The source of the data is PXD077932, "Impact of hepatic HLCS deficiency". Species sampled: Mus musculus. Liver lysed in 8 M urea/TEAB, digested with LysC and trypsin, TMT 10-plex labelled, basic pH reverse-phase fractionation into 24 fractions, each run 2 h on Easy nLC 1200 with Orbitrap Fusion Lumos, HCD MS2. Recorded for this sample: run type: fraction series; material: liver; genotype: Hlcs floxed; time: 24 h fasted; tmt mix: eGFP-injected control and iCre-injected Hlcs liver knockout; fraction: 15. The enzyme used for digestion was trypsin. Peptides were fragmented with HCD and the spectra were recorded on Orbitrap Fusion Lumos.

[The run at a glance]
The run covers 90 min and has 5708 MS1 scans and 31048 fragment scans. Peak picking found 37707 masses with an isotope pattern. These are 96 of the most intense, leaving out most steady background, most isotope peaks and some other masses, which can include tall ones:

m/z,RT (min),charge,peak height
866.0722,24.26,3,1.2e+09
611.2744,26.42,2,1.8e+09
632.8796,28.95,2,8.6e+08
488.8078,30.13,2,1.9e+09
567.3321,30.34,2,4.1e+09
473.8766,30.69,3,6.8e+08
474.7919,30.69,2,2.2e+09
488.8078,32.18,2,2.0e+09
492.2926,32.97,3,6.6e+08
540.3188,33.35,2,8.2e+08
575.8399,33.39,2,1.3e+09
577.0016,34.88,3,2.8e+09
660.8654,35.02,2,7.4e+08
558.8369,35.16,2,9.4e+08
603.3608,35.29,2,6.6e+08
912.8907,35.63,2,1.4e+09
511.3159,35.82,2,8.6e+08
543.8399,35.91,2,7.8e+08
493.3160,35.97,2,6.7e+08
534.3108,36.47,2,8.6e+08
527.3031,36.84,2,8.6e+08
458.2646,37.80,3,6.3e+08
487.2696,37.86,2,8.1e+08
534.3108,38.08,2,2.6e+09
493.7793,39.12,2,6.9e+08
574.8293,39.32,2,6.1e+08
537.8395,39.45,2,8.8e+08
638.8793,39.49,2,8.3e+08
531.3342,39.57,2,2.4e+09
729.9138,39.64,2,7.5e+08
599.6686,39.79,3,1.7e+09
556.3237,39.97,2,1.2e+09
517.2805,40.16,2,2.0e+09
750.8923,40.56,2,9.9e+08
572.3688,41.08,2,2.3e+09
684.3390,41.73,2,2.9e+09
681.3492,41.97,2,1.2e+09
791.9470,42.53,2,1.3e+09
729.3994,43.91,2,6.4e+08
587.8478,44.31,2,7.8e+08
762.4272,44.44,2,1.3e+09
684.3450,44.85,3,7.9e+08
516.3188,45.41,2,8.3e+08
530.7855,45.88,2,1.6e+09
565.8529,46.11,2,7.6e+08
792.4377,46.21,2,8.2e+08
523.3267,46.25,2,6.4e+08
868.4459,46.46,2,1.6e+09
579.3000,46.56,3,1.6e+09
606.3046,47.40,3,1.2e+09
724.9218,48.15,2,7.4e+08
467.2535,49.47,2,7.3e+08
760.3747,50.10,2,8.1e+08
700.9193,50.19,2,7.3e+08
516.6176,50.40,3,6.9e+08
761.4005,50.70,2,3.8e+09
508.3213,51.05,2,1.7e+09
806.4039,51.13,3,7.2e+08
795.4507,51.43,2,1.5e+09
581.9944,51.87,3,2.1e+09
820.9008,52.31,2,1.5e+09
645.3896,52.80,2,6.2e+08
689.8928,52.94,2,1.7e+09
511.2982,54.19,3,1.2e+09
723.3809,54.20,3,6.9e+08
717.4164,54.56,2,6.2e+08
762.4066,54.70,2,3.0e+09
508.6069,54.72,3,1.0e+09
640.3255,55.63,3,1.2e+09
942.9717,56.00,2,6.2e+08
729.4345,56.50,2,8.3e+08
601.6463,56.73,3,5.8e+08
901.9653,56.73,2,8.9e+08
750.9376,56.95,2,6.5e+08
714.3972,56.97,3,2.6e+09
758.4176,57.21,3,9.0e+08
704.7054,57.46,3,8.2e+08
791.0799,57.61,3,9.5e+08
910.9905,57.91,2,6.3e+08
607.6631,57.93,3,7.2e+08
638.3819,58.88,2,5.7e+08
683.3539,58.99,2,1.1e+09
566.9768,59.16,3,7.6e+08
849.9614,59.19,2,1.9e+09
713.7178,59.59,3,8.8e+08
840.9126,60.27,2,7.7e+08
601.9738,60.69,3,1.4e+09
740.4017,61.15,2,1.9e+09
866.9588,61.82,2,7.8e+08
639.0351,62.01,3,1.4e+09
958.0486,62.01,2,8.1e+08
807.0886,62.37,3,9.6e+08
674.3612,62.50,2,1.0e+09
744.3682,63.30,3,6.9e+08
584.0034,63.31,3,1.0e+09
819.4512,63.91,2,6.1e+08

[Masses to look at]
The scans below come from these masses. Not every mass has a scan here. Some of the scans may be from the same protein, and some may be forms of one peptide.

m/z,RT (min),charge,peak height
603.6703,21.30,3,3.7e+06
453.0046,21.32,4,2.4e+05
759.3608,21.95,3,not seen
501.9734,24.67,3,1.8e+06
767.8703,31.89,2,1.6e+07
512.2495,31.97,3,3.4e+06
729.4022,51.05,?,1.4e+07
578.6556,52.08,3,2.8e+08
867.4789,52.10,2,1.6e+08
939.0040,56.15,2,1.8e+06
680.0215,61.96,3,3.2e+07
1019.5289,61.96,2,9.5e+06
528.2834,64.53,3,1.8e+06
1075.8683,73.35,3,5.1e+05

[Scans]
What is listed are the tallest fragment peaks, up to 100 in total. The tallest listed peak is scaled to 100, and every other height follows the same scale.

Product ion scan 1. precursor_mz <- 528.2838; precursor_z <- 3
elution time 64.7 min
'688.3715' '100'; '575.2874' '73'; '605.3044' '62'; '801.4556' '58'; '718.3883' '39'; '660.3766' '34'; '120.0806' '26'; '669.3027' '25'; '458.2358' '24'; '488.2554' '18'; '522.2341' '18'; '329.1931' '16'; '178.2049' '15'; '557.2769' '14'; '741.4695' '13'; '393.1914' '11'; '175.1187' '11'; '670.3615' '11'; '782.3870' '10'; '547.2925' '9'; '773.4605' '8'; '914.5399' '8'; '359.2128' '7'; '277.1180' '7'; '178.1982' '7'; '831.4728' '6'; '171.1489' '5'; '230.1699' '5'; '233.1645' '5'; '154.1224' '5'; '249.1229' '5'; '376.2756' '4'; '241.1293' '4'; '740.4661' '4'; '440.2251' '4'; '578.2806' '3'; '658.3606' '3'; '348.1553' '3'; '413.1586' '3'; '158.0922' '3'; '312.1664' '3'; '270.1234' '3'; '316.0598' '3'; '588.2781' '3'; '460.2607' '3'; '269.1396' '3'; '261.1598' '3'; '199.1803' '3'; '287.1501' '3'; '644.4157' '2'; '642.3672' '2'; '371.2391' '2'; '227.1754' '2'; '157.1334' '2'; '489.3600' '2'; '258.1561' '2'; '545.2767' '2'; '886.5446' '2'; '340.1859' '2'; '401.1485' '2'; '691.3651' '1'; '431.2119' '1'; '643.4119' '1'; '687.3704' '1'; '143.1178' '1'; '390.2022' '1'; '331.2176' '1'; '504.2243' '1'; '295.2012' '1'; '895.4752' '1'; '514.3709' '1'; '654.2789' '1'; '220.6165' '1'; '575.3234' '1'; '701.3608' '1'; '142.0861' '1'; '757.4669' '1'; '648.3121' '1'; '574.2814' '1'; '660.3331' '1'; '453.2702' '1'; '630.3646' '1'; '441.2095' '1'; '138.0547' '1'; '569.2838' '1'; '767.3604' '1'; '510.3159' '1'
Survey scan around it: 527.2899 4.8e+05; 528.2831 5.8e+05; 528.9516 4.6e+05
ID: [TMT6plex]-EESLLLFEAM[Oxidation]R - 99%
Protein: Glutamine--tRNA ligase (Qars1, Q8BML9)
Annotation: y1 175.1187; y3 393.1914; y4 522.2341; y5 669.3027; y6 782.3870; y7 895.4752; b1 359.2128; b2 488.2554; b3 575.2874; b4 688.3715; b5 801.4556; b6 914.5399; y1-NH3 158.0922; y2-CH4SO 258.1561; y3-CH4SO 329.1931; y4-CH4SO 458.2358; y4-H2O 504.2243; y5-CH4SO 605.3044; y6-CH4SO 718.3883; y7-CH4SO 831.4728; b3-H2O 557.2769; b4-H2O 670.3615; a1 331.2176; a2 460.2607; a3 547.2925; a4 660.3766; a5 773.4605; a6 886.5446; internal LL-CO 199.1803; internal LL 227.1754; internal LF-CO 233.1645; internal FE-CO 249.1229; internal LF 261.1598; internal FE 277.1180; internal FEA 348.1553; internal LFE 390.2022; Imm-F 120.0806; tag ion 230.1699

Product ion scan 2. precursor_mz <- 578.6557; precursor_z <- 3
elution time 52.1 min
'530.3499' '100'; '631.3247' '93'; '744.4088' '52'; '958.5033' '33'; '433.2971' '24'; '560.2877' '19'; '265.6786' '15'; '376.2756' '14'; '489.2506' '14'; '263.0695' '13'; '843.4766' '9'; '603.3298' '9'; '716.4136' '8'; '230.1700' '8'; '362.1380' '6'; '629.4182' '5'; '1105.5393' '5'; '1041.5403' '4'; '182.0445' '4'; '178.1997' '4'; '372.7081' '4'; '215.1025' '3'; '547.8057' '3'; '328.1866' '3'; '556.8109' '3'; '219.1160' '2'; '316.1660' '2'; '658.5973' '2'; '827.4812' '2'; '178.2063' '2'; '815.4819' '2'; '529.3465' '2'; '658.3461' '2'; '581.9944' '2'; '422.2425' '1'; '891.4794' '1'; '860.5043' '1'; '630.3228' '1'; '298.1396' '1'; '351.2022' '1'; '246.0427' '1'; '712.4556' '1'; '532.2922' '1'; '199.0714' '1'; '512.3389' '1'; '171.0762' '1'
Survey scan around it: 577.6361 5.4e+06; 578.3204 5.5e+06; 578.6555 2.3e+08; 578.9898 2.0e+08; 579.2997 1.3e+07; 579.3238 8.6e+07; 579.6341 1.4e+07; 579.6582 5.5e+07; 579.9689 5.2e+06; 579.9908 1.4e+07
ID: [TMT6plex]-SGDAAIVDM[Oxidation]VPGK[TMT6plex] - 99%
Protein: Elongation factor 1-alpha 1 (Eef1a1, P10126)
Annotation: y1 376.2756; y2 433.2971; y3 530.3499; y3++ 265.6786; y4 629.4182; y6 891.4794; b3 489.2506; b4 560.2877; b5 631.3247; b6 744.4088; b7 843.4766; b8 958.5033; b9 1105.5393; y3-H2O 512.3389; y5-CH4SO 712.4556; y6-CH4SO 827.4812; b9-CH4SO 1041.5403; a4 532.2922; a5 603.3298; a6 716.4136; a7 815.4819; internal VD 215.1025; internal DM[Oxidation] 263.0695; internal IVD 328.1866; internal VDM[Oxidation] 362.1380; tag ion 230.1700

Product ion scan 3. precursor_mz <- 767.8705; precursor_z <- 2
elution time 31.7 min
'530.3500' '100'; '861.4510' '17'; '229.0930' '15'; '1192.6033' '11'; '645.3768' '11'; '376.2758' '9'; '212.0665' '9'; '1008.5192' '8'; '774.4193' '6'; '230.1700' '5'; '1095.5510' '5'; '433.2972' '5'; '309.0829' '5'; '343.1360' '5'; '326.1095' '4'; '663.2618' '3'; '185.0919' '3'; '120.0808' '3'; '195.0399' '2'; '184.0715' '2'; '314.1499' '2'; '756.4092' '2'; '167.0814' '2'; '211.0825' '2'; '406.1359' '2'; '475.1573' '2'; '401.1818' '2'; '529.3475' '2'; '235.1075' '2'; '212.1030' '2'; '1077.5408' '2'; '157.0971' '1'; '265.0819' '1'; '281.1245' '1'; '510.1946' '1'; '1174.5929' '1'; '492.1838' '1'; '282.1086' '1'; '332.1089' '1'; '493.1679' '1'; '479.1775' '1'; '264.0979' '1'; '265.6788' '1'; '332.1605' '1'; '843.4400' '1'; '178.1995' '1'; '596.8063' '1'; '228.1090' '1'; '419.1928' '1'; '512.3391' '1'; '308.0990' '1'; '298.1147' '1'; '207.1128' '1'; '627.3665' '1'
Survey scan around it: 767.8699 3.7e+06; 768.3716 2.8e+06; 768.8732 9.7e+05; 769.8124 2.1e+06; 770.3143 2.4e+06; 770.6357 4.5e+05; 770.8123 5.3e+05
ID: NNNPSFSEDPGK[TMT6plex] - 99%
Protein: Gag-Pol polyprotein (gag-pro-pol, G4V4Z1)
Annotation: y1 376.2758; y2 433.2972; y3 530.3500; y4 645.3768; y5 774.4193; y6 861.4510; y7 1008.5192; y8 1095.5510; y9 1192.6033; y9++ 596.8063; b2 229.0930; b3 343.1360; y3-H2O 512.3391; y4-H2O 627.3665; y5-H2O 756.4092; y6-H2O 843.4400; y8-H2O 1077.5408; y9-H2O 1174.5929; b2-H2O 211.0825; b2-NH3 212.0665; b3-NH3 326.1095; b5-NH3 510.1946; internal PS-CO 157.0971; internal PS-H2O 167.0814; internal PS 185.0919; internal SF-CO 207.1128; internal NP 212.1030; internal SF 235.1075; internal PSF-H2O 314.1499; internal SED 332.1089; internal PSF 332.1605; internal PSFS 419.1928; internal FSED 479.1775; internal PSFSED 663.2618; Imm-F 120.0808; tag ion 230.1700

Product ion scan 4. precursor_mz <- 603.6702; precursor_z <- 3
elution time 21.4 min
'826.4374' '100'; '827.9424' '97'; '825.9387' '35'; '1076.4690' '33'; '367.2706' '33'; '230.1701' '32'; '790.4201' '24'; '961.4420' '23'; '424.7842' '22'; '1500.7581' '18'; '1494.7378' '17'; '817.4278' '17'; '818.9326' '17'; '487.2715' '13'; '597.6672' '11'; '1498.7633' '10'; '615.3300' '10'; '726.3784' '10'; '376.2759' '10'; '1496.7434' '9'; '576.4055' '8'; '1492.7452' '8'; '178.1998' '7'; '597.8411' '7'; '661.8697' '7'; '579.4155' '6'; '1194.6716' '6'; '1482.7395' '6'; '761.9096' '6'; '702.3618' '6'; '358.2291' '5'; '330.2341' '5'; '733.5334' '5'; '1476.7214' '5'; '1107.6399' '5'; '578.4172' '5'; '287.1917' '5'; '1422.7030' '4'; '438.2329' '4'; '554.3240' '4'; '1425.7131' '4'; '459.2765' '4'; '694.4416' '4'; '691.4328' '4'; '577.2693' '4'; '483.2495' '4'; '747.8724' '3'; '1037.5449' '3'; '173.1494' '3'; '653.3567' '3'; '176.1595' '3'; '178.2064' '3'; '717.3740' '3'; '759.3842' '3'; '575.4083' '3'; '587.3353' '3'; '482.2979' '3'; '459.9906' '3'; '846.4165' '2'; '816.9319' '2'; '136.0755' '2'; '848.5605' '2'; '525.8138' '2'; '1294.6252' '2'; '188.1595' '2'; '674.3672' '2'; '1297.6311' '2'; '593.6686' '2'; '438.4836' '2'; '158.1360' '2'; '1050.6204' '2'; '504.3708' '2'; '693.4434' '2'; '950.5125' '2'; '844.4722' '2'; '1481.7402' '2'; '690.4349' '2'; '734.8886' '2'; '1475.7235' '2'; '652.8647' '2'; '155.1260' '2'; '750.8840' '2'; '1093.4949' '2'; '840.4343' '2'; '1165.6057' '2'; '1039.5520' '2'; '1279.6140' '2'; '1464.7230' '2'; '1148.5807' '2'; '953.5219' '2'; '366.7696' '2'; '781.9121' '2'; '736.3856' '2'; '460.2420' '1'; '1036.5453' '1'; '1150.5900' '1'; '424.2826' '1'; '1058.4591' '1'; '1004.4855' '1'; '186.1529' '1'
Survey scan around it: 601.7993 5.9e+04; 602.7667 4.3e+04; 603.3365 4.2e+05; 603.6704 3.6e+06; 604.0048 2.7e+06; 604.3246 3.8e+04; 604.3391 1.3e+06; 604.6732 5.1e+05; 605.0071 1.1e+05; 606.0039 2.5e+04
ID: [TMT6plex]-GAEQSGSDDK[TMT6plex]K[TMT6plex] - 99%
Protein: Acyl-CoA-binding domain-containing protein 5 (Acbd5, Q5XG73)
Annotation: y1 376.2759; y2 733.5334; y2++ 367.2706; y3 848.5605; y3++ 424.7842; y4++ 482.2979; y5 1050.6204; y5++ 525.8138; y6 1107.6399; y6++ 554.3240; y7 1194.6716; y7++ 597.8411; y8++ 661.8697; y10++ 761.9096; b1 287.1917; b2 358.2291; b3 487.2715; b4 615.3300; b5 702.3618; b6 759.3842; b7 846.4165; b8 961.4420; b9 1076.4690; b10++ 717.3740; y8-H2O++ 652.8647; y8-NH3++ 653.3567; b9-H2O 1058.4591; a2 330.2341; a3 459.2765; a4 587.3353; a5 674.3672; p-H2O+++ 597.6672; tag ion 230.1701

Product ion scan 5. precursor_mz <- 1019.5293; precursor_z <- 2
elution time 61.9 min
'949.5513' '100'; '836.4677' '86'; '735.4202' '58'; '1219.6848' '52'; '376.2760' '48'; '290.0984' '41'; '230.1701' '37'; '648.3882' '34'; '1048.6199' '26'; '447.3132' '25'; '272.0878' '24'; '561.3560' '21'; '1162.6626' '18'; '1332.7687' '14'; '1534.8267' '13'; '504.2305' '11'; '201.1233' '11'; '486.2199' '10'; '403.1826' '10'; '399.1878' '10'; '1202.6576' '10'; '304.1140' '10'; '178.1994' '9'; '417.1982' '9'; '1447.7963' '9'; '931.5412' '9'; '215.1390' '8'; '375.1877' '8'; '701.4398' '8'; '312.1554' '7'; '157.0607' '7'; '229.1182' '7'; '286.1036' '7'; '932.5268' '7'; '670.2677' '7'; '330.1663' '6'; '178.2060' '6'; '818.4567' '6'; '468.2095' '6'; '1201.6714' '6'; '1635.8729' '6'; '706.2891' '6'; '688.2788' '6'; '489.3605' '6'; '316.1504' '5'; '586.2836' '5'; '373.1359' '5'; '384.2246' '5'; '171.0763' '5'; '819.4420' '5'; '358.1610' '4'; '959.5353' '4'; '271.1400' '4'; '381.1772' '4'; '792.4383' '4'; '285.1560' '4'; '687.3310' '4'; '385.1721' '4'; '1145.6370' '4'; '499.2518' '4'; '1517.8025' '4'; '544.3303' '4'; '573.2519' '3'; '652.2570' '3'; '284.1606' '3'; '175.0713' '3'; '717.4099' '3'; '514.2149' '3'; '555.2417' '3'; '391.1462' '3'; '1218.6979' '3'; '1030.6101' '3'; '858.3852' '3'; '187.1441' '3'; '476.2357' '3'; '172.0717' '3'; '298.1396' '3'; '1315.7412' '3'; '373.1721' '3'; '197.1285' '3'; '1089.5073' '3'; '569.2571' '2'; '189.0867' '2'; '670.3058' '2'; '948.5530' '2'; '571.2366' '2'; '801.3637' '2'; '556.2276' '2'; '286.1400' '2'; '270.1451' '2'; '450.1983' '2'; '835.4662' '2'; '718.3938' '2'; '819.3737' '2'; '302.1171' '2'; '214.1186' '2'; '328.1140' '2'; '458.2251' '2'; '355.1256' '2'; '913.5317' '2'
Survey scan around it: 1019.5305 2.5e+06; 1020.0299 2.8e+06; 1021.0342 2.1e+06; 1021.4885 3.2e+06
ID: SSDLTSDLGNVLTSSNAK[TMT6plex] - 99%
Protein: Acyl-CoA-binding domain-containing protein 5 (Acbd5, Q5XG73)
Annotation: y1 376.2760; y2 447.3132; y3 561.3560; y4 648.3882; y5 735.4202; y6 836.4677; y7 949.5513; y8 1048.6199; y9 1162.6626; y10 1219.6848; y11 1332.7687; y12 1447.7963; y13 1534.8267; y14 1635.8729; b2 175.0713; b3 290.0984; b4 403.1826; b5 504.2305; b7 706.2891; b8 819.3737; b11 1089.5073; y3-NH3 544.3303; y5-H2O 717.4099; y5-NH3 718.3938; y6-NH3 819.4420; y7-H2O 931.5412; y7-NH3 932.5268; y8-H2O 1030.6101; y9-NH3 1145.6370; y10-H2O 1201.6714; y10-NH3 1202.6576; y11-NH3 1315.7412; y13-NH3 1517.8025; b2-H2O 157.0607; b3-H2O 272.0878; b4-H2O 385.1721; b5-H2O 486.2199; b6-H2O 573.2519; b7-H2O 688.2788; b8-H2O 801.3637; b9-H2O 858.3852; a4 375.1877; a5 476.2357; internal TS-H2O 171.0763; internal GN 172.0717; internal LT-CO 187.1441; internal TS 189.0867; internal LT-H2O 197.1285; internal DL-CO 201.1233; internal NV 214.1186; internal LT 215.1390; internal DL 229.1182; internal GNV 271.1400; internal LGN 285.1560; internal TSD-H2O 286.1036; internal DLG 286.1400; internal SDL-H2O 298.1396; internal TSD 304.1140; internal DLT-H2O 312.1554; internal SDL 316.1504; internal DLT 330.1663; internal SDLG 373.1721; internal LGNV 384.2246; internal SDLT 417.1982; tag ion 230.1701

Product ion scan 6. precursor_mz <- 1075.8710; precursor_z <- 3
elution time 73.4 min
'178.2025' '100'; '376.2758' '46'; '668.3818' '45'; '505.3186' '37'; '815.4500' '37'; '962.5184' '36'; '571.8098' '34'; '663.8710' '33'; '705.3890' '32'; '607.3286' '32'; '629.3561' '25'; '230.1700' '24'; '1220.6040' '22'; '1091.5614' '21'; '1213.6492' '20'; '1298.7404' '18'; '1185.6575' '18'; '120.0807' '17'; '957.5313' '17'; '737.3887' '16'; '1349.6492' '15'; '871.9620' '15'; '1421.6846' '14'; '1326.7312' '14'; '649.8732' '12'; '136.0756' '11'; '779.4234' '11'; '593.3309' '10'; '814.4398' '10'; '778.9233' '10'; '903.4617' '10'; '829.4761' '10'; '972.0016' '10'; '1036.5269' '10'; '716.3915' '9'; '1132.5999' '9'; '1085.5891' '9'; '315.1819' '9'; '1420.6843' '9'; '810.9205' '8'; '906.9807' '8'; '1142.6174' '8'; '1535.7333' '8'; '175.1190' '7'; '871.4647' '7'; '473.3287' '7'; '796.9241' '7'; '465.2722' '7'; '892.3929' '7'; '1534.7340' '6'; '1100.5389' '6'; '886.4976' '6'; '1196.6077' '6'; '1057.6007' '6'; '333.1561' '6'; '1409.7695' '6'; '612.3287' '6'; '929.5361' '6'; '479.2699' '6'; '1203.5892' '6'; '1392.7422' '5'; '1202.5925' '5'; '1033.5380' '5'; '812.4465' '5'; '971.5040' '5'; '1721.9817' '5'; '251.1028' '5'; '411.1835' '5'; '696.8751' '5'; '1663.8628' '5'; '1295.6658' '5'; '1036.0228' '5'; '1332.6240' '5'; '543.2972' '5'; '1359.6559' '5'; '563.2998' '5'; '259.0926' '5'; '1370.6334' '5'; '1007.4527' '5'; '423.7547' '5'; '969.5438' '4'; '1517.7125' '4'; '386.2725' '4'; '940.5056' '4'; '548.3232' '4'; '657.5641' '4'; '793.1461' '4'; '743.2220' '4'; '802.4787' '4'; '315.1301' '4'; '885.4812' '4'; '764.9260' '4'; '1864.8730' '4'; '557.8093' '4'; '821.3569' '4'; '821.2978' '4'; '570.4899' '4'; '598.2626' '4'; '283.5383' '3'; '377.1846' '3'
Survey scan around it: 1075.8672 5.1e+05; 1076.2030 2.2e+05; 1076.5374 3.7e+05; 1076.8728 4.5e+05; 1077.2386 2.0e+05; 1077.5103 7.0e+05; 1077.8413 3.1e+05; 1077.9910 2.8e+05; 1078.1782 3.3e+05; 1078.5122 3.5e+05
ID: [TMT6plex]-RQDSLQQGALM[Oxidation]FANAEEEFFYEK[TMT6plex] - 99%
Protein: BRCA2 and CDKN1A-interacting protein (Bccip, Q9CWI3)
Annotation: y1 376.2758; y2 505.3186; y3 668.3818; y4 815.4500; y5 962.5184; y6 1091.5614; y7 1220.6040; y8 1349.6492; y9 1420.6843; y10 1534.7340; b1 386.2725; b3 629.3561; b3++ 315.1819; b4 716.3915; b5 829.4761; b6 957.5313; b6++ 479.2699; b7 1085.5891; b7++ 543.2972; b8 1142.6174; b8++ 571.8098; b9 1213.6492; b9++ 607.3286; b10 1326.7312; b10++ 663.8710; b11++ 737.3887; b12++ 810.9205; b14++ 903.4617; y7-H2O 1202.5925; y8-NH3 1332.6240; y10-NH3 1517.7125; b3-NH3 612.3287; b5-NH3 812.4465; b6-NH3 940.5056; b8-NH3++ 563.2998; b11-CH4SO 1409.7695; a6 929.5361; a7 1057.6007; a9 1185.6575; a10 1298.7404; internal EE 259.0926; internal NAE 315.1301; internal FAN 333.1561; Imm-F 120.0807; Imm-Y 136.0756; tag ion 230.1700; y7-H2O M+1 1203.5892; y9 M+1 1421.6846; y10 M+1 1535.7333

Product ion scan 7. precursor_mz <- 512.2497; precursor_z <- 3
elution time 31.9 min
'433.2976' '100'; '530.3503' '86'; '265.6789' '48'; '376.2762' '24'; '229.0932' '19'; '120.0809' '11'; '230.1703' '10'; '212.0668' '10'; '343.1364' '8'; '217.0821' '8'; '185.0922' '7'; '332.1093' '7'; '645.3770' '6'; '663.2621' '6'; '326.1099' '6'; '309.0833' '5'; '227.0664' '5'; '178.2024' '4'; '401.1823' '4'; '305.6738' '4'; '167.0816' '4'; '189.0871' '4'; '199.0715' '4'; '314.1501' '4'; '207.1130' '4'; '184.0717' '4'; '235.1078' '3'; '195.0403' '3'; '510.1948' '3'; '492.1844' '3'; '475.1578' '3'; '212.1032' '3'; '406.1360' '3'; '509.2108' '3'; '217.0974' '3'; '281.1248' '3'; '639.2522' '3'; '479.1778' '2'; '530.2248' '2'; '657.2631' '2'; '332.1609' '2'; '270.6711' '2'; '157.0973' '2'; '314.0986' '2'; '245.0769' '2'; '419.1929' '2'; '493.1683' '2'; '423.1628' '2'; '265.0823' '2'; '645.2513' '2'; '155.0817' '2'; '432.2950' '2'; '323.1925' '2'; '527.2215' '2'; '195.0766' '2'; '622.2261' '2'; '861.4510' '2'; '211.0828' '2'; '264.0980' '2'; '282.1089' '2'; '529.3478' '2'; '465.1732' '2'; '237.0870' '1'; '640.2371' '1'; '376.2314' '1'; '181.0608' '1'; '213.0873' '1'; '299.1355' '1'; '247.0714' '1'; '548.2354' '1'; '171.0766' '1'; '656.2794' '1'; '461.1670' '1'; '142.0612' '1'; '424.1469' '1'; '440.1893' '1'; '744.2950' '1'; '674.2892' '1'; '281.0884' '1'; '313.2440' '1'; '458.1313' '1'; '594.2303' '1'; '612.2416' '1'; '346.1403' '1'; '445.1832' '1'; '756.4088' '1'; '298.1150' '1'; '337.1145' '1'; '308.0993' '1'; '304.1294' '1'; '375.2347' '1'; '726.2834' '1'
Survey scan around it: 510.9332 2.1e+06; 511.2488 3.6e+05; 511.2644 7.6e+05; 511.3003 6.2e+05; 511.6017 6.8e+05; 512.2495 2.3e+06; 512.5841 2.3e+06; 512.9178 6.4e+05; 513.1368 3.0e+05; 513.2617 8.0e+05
Same neutral mass as scan 3, at another charge and at about the same time. Recurring here: scan 3's b2, b3, y1, y2, y3, y4 and y6.
ID: NNNPSFSEDPGK[TMT6plex] - 99%
Protein: Gag-Pol polyprotein (gag-pro-pol, G4V4Z1)
Annotation: y1 376.2762; y2 433.2976; y3 530.3503; y3++ 265.6789; y4 645.3770; y4++ 323.1925; y6 861.4510; b2 229.0932; b3 343.1364; b4 440.1893; b5 527.2215; b6 674.2892; y5-H2O 756.4088; b2-H2O 211.0828; b2-NH3 212.0668; b3-NH3 326.1099; b4-NH3 423.1628; b5-H2O 509.2108; b5-NH3 510.1948; b6-H2O 656.2794; b6-NH3 657.2631; b7-NH3 744.2950; internal PG 155.0817; internal PS-CO 157.0973; internal PS-H2O 167.0816; internal PS 185.0922; internal SE-CO 189.0871; internal SE-H2O 199.0715; internal SF-CO 207.1130; internal NP 212.1032; internal DP 213.0873; internal SE 217.0821; internal SF-H2O 217.0974; internal ED-H2O 227.0664; internal SF 235.1078; internal ED 245.0769; internal NPS-H2O 281.1248; internal NPS 299.1355; internal SED-H2O 314.0986; internal PSF-H2O 314.1501; internal SED 332.1093; internal PSF 332.1609; internal PSFS 419.1929; internal FSED 479.1778; internal PSFSE 548.2354; internal PSFSED 663.2621; Imm-F 120.0809; tag ion 230.1703

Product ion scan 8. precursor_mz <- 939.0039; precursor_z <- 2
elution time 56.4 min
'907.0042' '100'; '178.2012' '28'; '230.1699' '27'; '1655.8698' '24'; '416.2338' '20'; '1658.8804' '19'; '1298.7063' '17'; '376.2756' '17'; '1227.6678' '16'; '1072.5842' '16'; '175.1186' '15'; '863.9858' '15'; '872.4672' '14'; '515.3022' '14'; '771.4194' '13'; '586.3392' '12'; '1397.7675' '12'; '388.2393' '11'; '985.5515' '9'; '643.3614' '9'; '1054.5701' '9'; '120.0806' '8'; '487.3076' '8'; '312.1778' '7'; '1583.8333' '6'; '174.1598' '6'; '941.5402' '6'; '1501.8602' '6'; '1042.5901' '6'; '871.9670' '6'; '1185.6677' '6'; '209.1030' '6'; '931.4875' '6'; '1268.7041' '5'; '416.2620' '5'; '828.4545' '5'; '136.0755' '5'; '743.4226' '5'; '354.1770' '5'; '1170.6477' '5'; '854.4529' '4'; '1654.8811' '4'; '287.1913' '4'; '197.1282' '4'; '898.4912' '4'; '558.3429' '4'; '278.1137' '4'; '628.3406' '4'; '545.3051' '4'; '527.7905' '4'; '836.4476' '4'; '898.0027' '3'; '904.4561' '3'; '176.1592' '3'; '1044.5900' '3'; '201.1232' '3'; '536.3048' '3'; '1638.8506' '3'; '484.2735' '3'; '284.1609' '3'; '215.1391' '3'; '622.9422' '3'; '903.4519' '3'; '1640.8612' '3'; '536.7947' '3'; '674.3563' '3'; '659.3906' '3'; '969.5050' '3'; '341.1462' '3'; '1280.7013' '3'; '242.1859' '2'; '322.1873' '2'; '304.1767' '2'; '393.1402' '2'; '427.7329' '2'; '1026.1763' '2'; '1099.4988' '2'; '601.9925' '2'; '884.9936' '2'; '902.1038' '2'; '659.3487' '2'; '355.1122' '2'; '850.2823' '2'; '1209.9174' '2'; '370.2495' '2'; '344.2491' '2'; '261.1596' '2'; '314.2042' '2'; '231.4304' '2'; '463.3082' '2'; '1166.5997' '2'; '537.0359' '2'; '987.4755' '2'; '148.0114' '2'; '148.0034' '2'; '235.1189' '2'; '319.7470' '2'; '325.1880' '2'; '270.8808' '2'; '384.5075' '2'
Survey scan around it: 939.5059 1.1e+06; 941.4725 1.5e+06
ID: [TMT6plex]-GEVAGQTLSLM[Oxidation]EQLR - 99%
Protein: Glutamine--tRNA ligase (Qars1, Q8BML9)
Annotation: y1 175.1186; y3 416.2620; y4 545.3051; b1 287.1913; b2 416.2338; b3 515.3022; b4 586.3392; b5 643.3614; b6 771.4194; b7 872.4672; b8 985.5515; b9 1072.5842; b10 1185.6677; y5-CH4SO 628.3406; y7-CH4SO 828.4545; y8-CH4SO 941.5402; y9-CH4SO 1042.5901; y10-CH4SO 1170.6477; y11-CH4SO 1227.6678; y12-CH4SO 1298.7063; y13-CH4SO 1397.7675; b7-H2O 854.4529; b9-H2O 1054.5701; b11-CH4SO 1268.7041; a2 388.2393; a3 487.3076; a4 558.3429; a6 743.4226; a9 1044.5900; p-CH4SO++ 907.0042; tag ion 230.1699

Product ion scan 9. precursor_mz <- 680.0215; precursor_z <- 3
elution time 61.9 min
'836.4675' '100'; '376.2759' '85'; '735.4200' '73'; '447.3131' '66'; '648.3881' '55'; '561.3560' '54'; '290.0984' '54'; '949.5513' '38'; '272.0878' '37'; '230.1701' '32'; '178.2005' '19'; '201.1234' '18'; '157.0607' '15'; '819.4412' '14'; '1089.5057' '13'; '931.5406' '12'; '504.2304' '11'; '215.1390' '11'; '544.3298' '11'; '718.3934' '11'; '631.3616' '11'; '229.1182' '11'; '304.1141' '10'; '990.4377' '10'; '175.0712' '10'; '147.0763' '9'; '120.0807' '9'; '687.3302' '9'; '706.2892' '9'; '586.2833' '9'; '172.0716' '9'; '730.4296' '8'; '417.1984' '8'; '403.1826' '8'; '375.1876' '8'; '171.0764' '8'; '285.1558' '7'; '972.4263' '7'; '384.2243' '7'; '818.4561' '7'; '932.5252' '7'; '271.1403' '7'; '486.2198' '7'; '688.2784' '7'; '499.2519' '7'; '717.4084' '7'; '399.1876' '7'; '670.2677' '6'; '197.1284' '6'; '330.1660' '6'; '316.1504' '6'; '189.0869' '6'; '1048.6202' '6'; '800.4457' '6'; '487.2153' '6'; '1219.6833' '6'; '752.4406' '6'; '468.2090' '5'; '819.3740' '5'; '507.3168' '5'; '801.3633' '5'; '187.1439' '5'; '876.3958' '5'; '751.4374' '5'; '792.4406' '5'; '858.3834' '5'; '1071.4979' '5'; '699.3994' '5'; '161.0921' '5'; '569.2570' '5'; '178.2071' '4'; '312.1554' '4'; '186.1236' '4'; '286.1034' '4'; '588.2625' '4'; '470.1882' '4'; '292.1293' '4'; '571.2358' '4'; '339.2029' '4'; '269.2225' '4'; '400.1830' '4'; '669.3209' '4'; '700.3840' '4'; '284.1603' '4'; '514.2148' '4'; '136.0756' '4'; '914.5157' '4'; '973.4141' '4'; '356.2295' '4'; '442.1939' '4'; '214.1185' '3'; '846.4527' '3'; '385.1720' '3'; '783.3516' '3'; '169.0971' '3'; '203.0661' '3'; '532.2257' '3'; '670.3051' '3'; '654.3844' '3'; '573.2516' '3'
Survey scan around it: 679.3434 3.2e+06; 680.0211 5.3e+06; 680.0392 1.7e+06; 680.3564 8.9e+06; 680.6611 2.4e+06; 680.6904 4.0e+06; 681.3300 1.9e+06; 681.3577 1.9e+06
The same neutral mass as scan 5, in a different charge state and at about the same time. The peaks in common include that scan's y2, y3, y4, y5, y6, y7, y8 and y10.
ID: SSDLTSDLGNVLTSSNAK[TMT6plex] - 99%
Protein: Acyl-CoA-binding domain-containing protein 5 (Acbd5, Q5XG73)
Annotation: y1 376.2759; y2 447.3131; y3 561.3560; y4 648.3881; y5 735.4200; y6 836.4675; y7 949.5513; y8 1048.6202; y10 1219.6833; b2 175.0712; b3 290.0984; b4 403.1826; b5 504.2304; b7 706.2892; b8 819.3740; b9 876.3958; b10 990.4377; b11 1089.5057; y3-NH3 544.3298; y4-NH3 631.3616; y5-H2O 717.4084; y5-NH3 718.3934; y6-NH3 819.4412; y7-H2O 931.5406; y7-NH3 932.5252; b2-H2O 157.0607; b3-H2O 272.0878; b4-H2O 385.1720; b5-H2O 486.2198; b6-H2O 573.2516; b7-H2O 688.2784; b8-H2O 801.3633; b9-H2O 858.3834; b10-H2O 972.4263; b10-NH3 973.4141; b11-H2O 1071.4979; a2 147.0763; a4 375.1876; internal TS-CO 161.0921; internal TS-H2O 171.0764; internal GN 172.0716; internal NV-CO 186.1236; internal LT-CO 187.1439; internal TS 189.0869; internal LT-H2O 197.1284; internal DL-CO 201.1234; internal SD 203.0661; internal NV 214.1185; internal LT 215.1390; internal DL 229.1182; internal GNV 271.1403; internal LGN 285.1558; internal TSD-H2O 286.1034; internal TSD 304.1141; internal DLT-H2O 312.1554; internal SDL 316.1504; internal DLT 330.1660; internal LGNV 384.2243; internal DLGN 400.1830; internal SDLT 417.1984; tag ion 230.1701

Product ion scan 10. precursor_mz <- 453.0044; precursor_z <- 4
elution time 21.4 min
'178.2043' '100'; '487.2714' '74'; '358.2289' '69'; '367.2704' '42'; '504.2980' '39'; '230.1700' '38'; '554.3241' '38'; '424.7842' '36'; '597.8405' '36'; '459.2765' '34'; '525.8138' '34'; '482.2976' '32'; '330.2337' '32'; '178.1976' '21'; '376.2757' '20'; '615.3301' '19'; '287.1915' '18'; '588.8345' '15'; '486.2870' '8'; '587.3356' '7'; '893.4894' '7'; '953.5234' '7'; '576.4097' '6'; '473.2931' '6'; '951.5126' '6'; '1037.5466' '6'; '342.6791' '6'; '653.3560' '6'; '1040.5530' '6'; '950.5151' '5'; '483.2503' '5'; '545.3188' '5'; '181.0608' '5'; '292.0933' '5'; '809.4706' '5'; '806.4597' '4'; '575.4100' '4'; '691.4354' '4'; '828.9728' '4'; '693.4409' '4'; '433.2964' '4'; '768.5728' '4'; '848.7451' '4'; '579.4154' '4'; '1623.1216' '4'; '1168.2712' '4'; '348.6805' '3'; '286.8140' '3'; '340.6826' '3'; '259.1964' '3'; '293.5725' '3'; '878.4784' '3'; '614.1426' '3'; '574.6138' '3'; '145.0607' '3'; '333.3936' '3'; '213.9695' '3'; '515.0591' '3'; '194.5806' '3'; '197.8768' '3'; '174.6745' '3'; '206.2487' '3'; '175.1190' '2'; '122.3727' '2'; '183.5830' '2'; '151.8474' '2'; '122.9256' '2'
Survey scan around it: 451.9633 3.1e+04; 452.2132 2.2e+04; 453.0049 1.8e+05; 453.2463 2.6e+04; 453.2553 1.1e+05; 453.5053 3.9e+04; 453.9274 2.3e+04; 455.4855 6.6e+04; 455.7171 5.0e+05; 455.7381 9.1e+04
The same neutral mass as scan 4, at another charge and at about the same time. Recurring here: scan 4's b4, y1, y2++, y3++, y4++, y5++, y6++ and y7++.
ID: [TMT6plex]-GAEQSGSDDK[TMT6plex]K[TMT6plex] - 99%
Protein: Acyl-CoA-binding domain-containing protein 5 (Acbd5, Q5XG73)
Annotation: y1 376.2757; y2++ 367.2704; y3++ 424.7842; y4++ 482.2976; y5++ 525.8138; y6++ 554.3241; y7++ 597.8405; b1 287.1915; b2 358.2289; b3 487.2714; b4 615.3301; y4-H2O++ 473.2931; y6-H2O++ 545.3188; y7-H2O++ 588.8345; y8-NH3++ 653.3560; a1 259.1964; a2 330.2337; a3 459.2765; a4 587.3356; internal SG 145.0607; tag ion 230.1700

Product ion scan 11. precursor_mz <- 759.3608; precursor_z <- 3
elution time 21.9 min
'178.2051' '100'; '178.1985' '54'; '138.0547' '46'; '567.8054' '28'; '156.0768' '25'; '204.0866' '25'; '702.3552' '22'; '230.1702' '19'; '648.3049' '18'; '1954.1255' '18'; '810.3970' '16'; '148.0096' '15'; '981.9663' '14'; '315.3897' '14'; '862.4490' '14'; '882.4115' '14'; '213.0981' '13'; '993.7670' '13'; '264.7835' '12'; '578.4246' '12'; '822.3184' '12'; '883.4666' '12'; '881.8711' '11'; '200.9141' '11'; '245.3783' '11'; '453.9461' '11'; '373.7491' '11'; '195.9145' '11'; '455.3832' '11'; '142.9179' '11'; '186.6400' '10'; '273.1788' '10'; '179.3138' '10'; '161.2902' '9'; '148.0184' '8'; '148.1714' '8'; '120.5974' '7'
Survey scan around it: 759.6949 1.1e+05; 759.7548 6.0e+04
ID: [TMT6plex]-SSEDEK[TMT6plex]PGDESSQQTGH - 90%
Protein: Acyl-CoA-binding domain-containing protein 5 (Acbd5, Q5XG73)
Annotation: y1 156.0768; y2 213.0981; b4 648.3049; b6++ 567.8054; b9++ 702.3552; b11++ 810.3970; b14++ 981.9663; tag ion 230.1702

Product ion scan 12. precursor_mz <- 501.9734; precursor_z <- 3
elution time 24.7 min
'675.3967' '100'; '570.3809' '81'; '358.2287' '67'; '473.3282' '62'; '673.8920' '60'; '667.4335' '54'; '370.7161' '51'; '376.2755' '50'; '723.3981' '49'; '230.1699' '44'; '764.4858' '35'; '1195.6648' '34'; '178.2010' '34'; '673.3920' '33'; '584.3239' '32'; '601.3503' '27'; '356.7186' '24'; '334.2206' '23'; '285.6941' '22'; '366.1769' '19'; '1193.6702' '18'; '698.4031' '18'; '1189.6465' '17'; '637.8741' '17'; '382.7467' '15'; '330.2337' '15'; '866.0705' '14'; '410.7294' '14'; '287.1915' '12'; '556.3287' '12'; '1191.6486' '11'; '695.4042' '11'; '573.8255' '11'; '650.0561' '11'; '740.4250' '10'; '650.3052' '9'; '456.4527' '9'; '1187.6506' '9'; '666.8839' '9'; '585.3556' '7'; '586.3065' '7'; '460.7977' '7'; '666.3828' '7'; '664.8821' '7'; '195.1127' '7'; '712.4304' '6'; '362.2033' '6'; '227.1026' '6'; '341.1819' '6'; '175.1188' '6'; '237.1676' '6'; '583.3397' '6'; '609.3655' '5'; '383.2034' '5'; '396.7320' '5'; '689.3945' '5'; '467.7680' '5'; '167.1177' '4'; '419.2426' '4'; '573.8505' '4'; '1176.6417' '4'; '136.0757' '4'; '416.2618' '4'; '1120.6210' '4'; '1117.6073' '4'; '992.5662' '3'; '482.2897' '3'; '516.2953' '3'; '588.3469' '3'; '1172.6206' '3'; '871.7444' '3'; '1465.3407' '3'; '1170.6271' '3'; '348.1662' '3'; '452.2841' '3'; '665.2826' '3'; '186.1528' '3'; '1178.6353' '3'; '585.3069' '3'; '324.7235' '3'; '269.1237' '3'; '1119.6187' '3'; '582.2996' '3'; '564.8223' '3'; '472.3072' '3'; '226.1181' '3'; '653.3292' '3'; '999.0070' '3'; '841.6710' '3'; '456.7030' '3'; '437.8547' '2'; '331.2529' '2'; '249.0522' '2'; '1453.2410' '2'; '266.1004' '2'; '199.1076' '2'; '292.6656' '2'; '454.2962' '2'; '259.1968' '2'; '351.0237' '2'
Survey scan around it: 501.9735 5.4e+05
ID: [TMT6plex]-GAPERPPPPK[TMT6plex] - 99%
Protein: SH3 domain-containing protein 19 (Sh3d19, Q91X43)
Annotation: y1 376.2755; y2 473.3282; y2++ 237.1676; y3 570.3809; y3++ 285.6941; y4 667.4335; y4++ 334.2206; y5 764.4858; y5++ 382.7467; y6++ 460.7977; y8++ 573.8505; y9++ 609.3655; b1 287.1915; b2 358.2287; b4 584.3239; b5 740.4250; b5++ 370.7161; b6++ 419.2426; b7++ 467.7680; b8++ 516.2953; b9++ 564.8223; y6-NH3++ 452.2841; b5-NH3 723.3981; b5-NH3++ 362.2033; b6-NH3++ 410.7294; a1 259.1968; a2 330.2337; a4 556.3287; a5 712.4304; internal PP-CO 167.1177; internal PP 195.1127; internal PE-CO 199.1076; internal PE 227.1026; internal PER 383.2034; tag ion 230.1699

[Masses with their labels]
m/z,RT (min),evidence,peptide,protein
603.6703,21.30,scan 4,[TMT6plex]-GAEQSGSDDK[TMT6plex]K[TMT6plex],Acbd5
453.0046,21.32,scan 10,[TMT6plex]-GAEQSGSDDK[TMT6plex]K[TMT6plex],Acbd5
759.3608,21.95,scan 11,[TMT6plex]-SSEDEK[TMT6plex]PGDESSQQTGH,Acbd5
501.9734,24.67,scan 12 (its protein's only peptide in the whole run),[TMT6plex]-GAPERPPPPK[TMT6plex],Sh3d19 (rests on one peptide)
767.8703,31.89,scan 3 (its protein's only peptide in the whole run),NNNPSFSEDPGK[TMT6plex],gag-pro-pol (rests on one peptide)
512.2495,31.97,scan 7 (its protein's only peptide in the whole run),NNNPSFSEDPGK[TMT6plex],gag-pro-pol (rests on one peptide)
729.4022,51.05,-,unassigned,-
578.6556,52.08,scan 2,[TMT6plex]-SGDAAIVDM[Oxidation]VPGK[TMT6plex],Eef1a1
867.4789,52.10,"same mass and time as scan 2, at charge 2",[TMT6plex]-SGDAAIVDM[Oxidation]VPGK[TMT6plex],Eef1a1
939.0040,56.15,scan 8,[TMT6plex]-GEVAGQTLSLM[Oxidation]EQLR,Qars1
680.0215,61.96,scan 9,SSDLTSDLGNVLTSSNAK[TMT6plex],Acbd5
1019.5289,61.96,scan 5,SSDLTSDLGNVLTSSNAK[TMT6plex],Acbd5
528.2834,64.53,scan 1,[TMT6plex]-EESLLLFEAM[Oxidation]R,Qars1
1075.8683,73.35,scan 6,[TMT6plex]-RQDSLQQGALM[Oxidation]FANAEEEFFYEK[TMT6plex],Bccip

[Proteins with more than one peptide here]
- Scans 1 and 8: 2 peptides of Glutamine--tRNA ligase (Qars1, Q8BML9). These scans cover residues 211-225 and 381-391 of its 775 residues.
- Scans 4, 5, 9, 10 and 11: 3 peptides of Acyl-CoA-binding domain-containing protein 5 (Acbd5, Q5XG73). These scans cover residues 159-176, 202-212 and 252-268 of its 508 residues.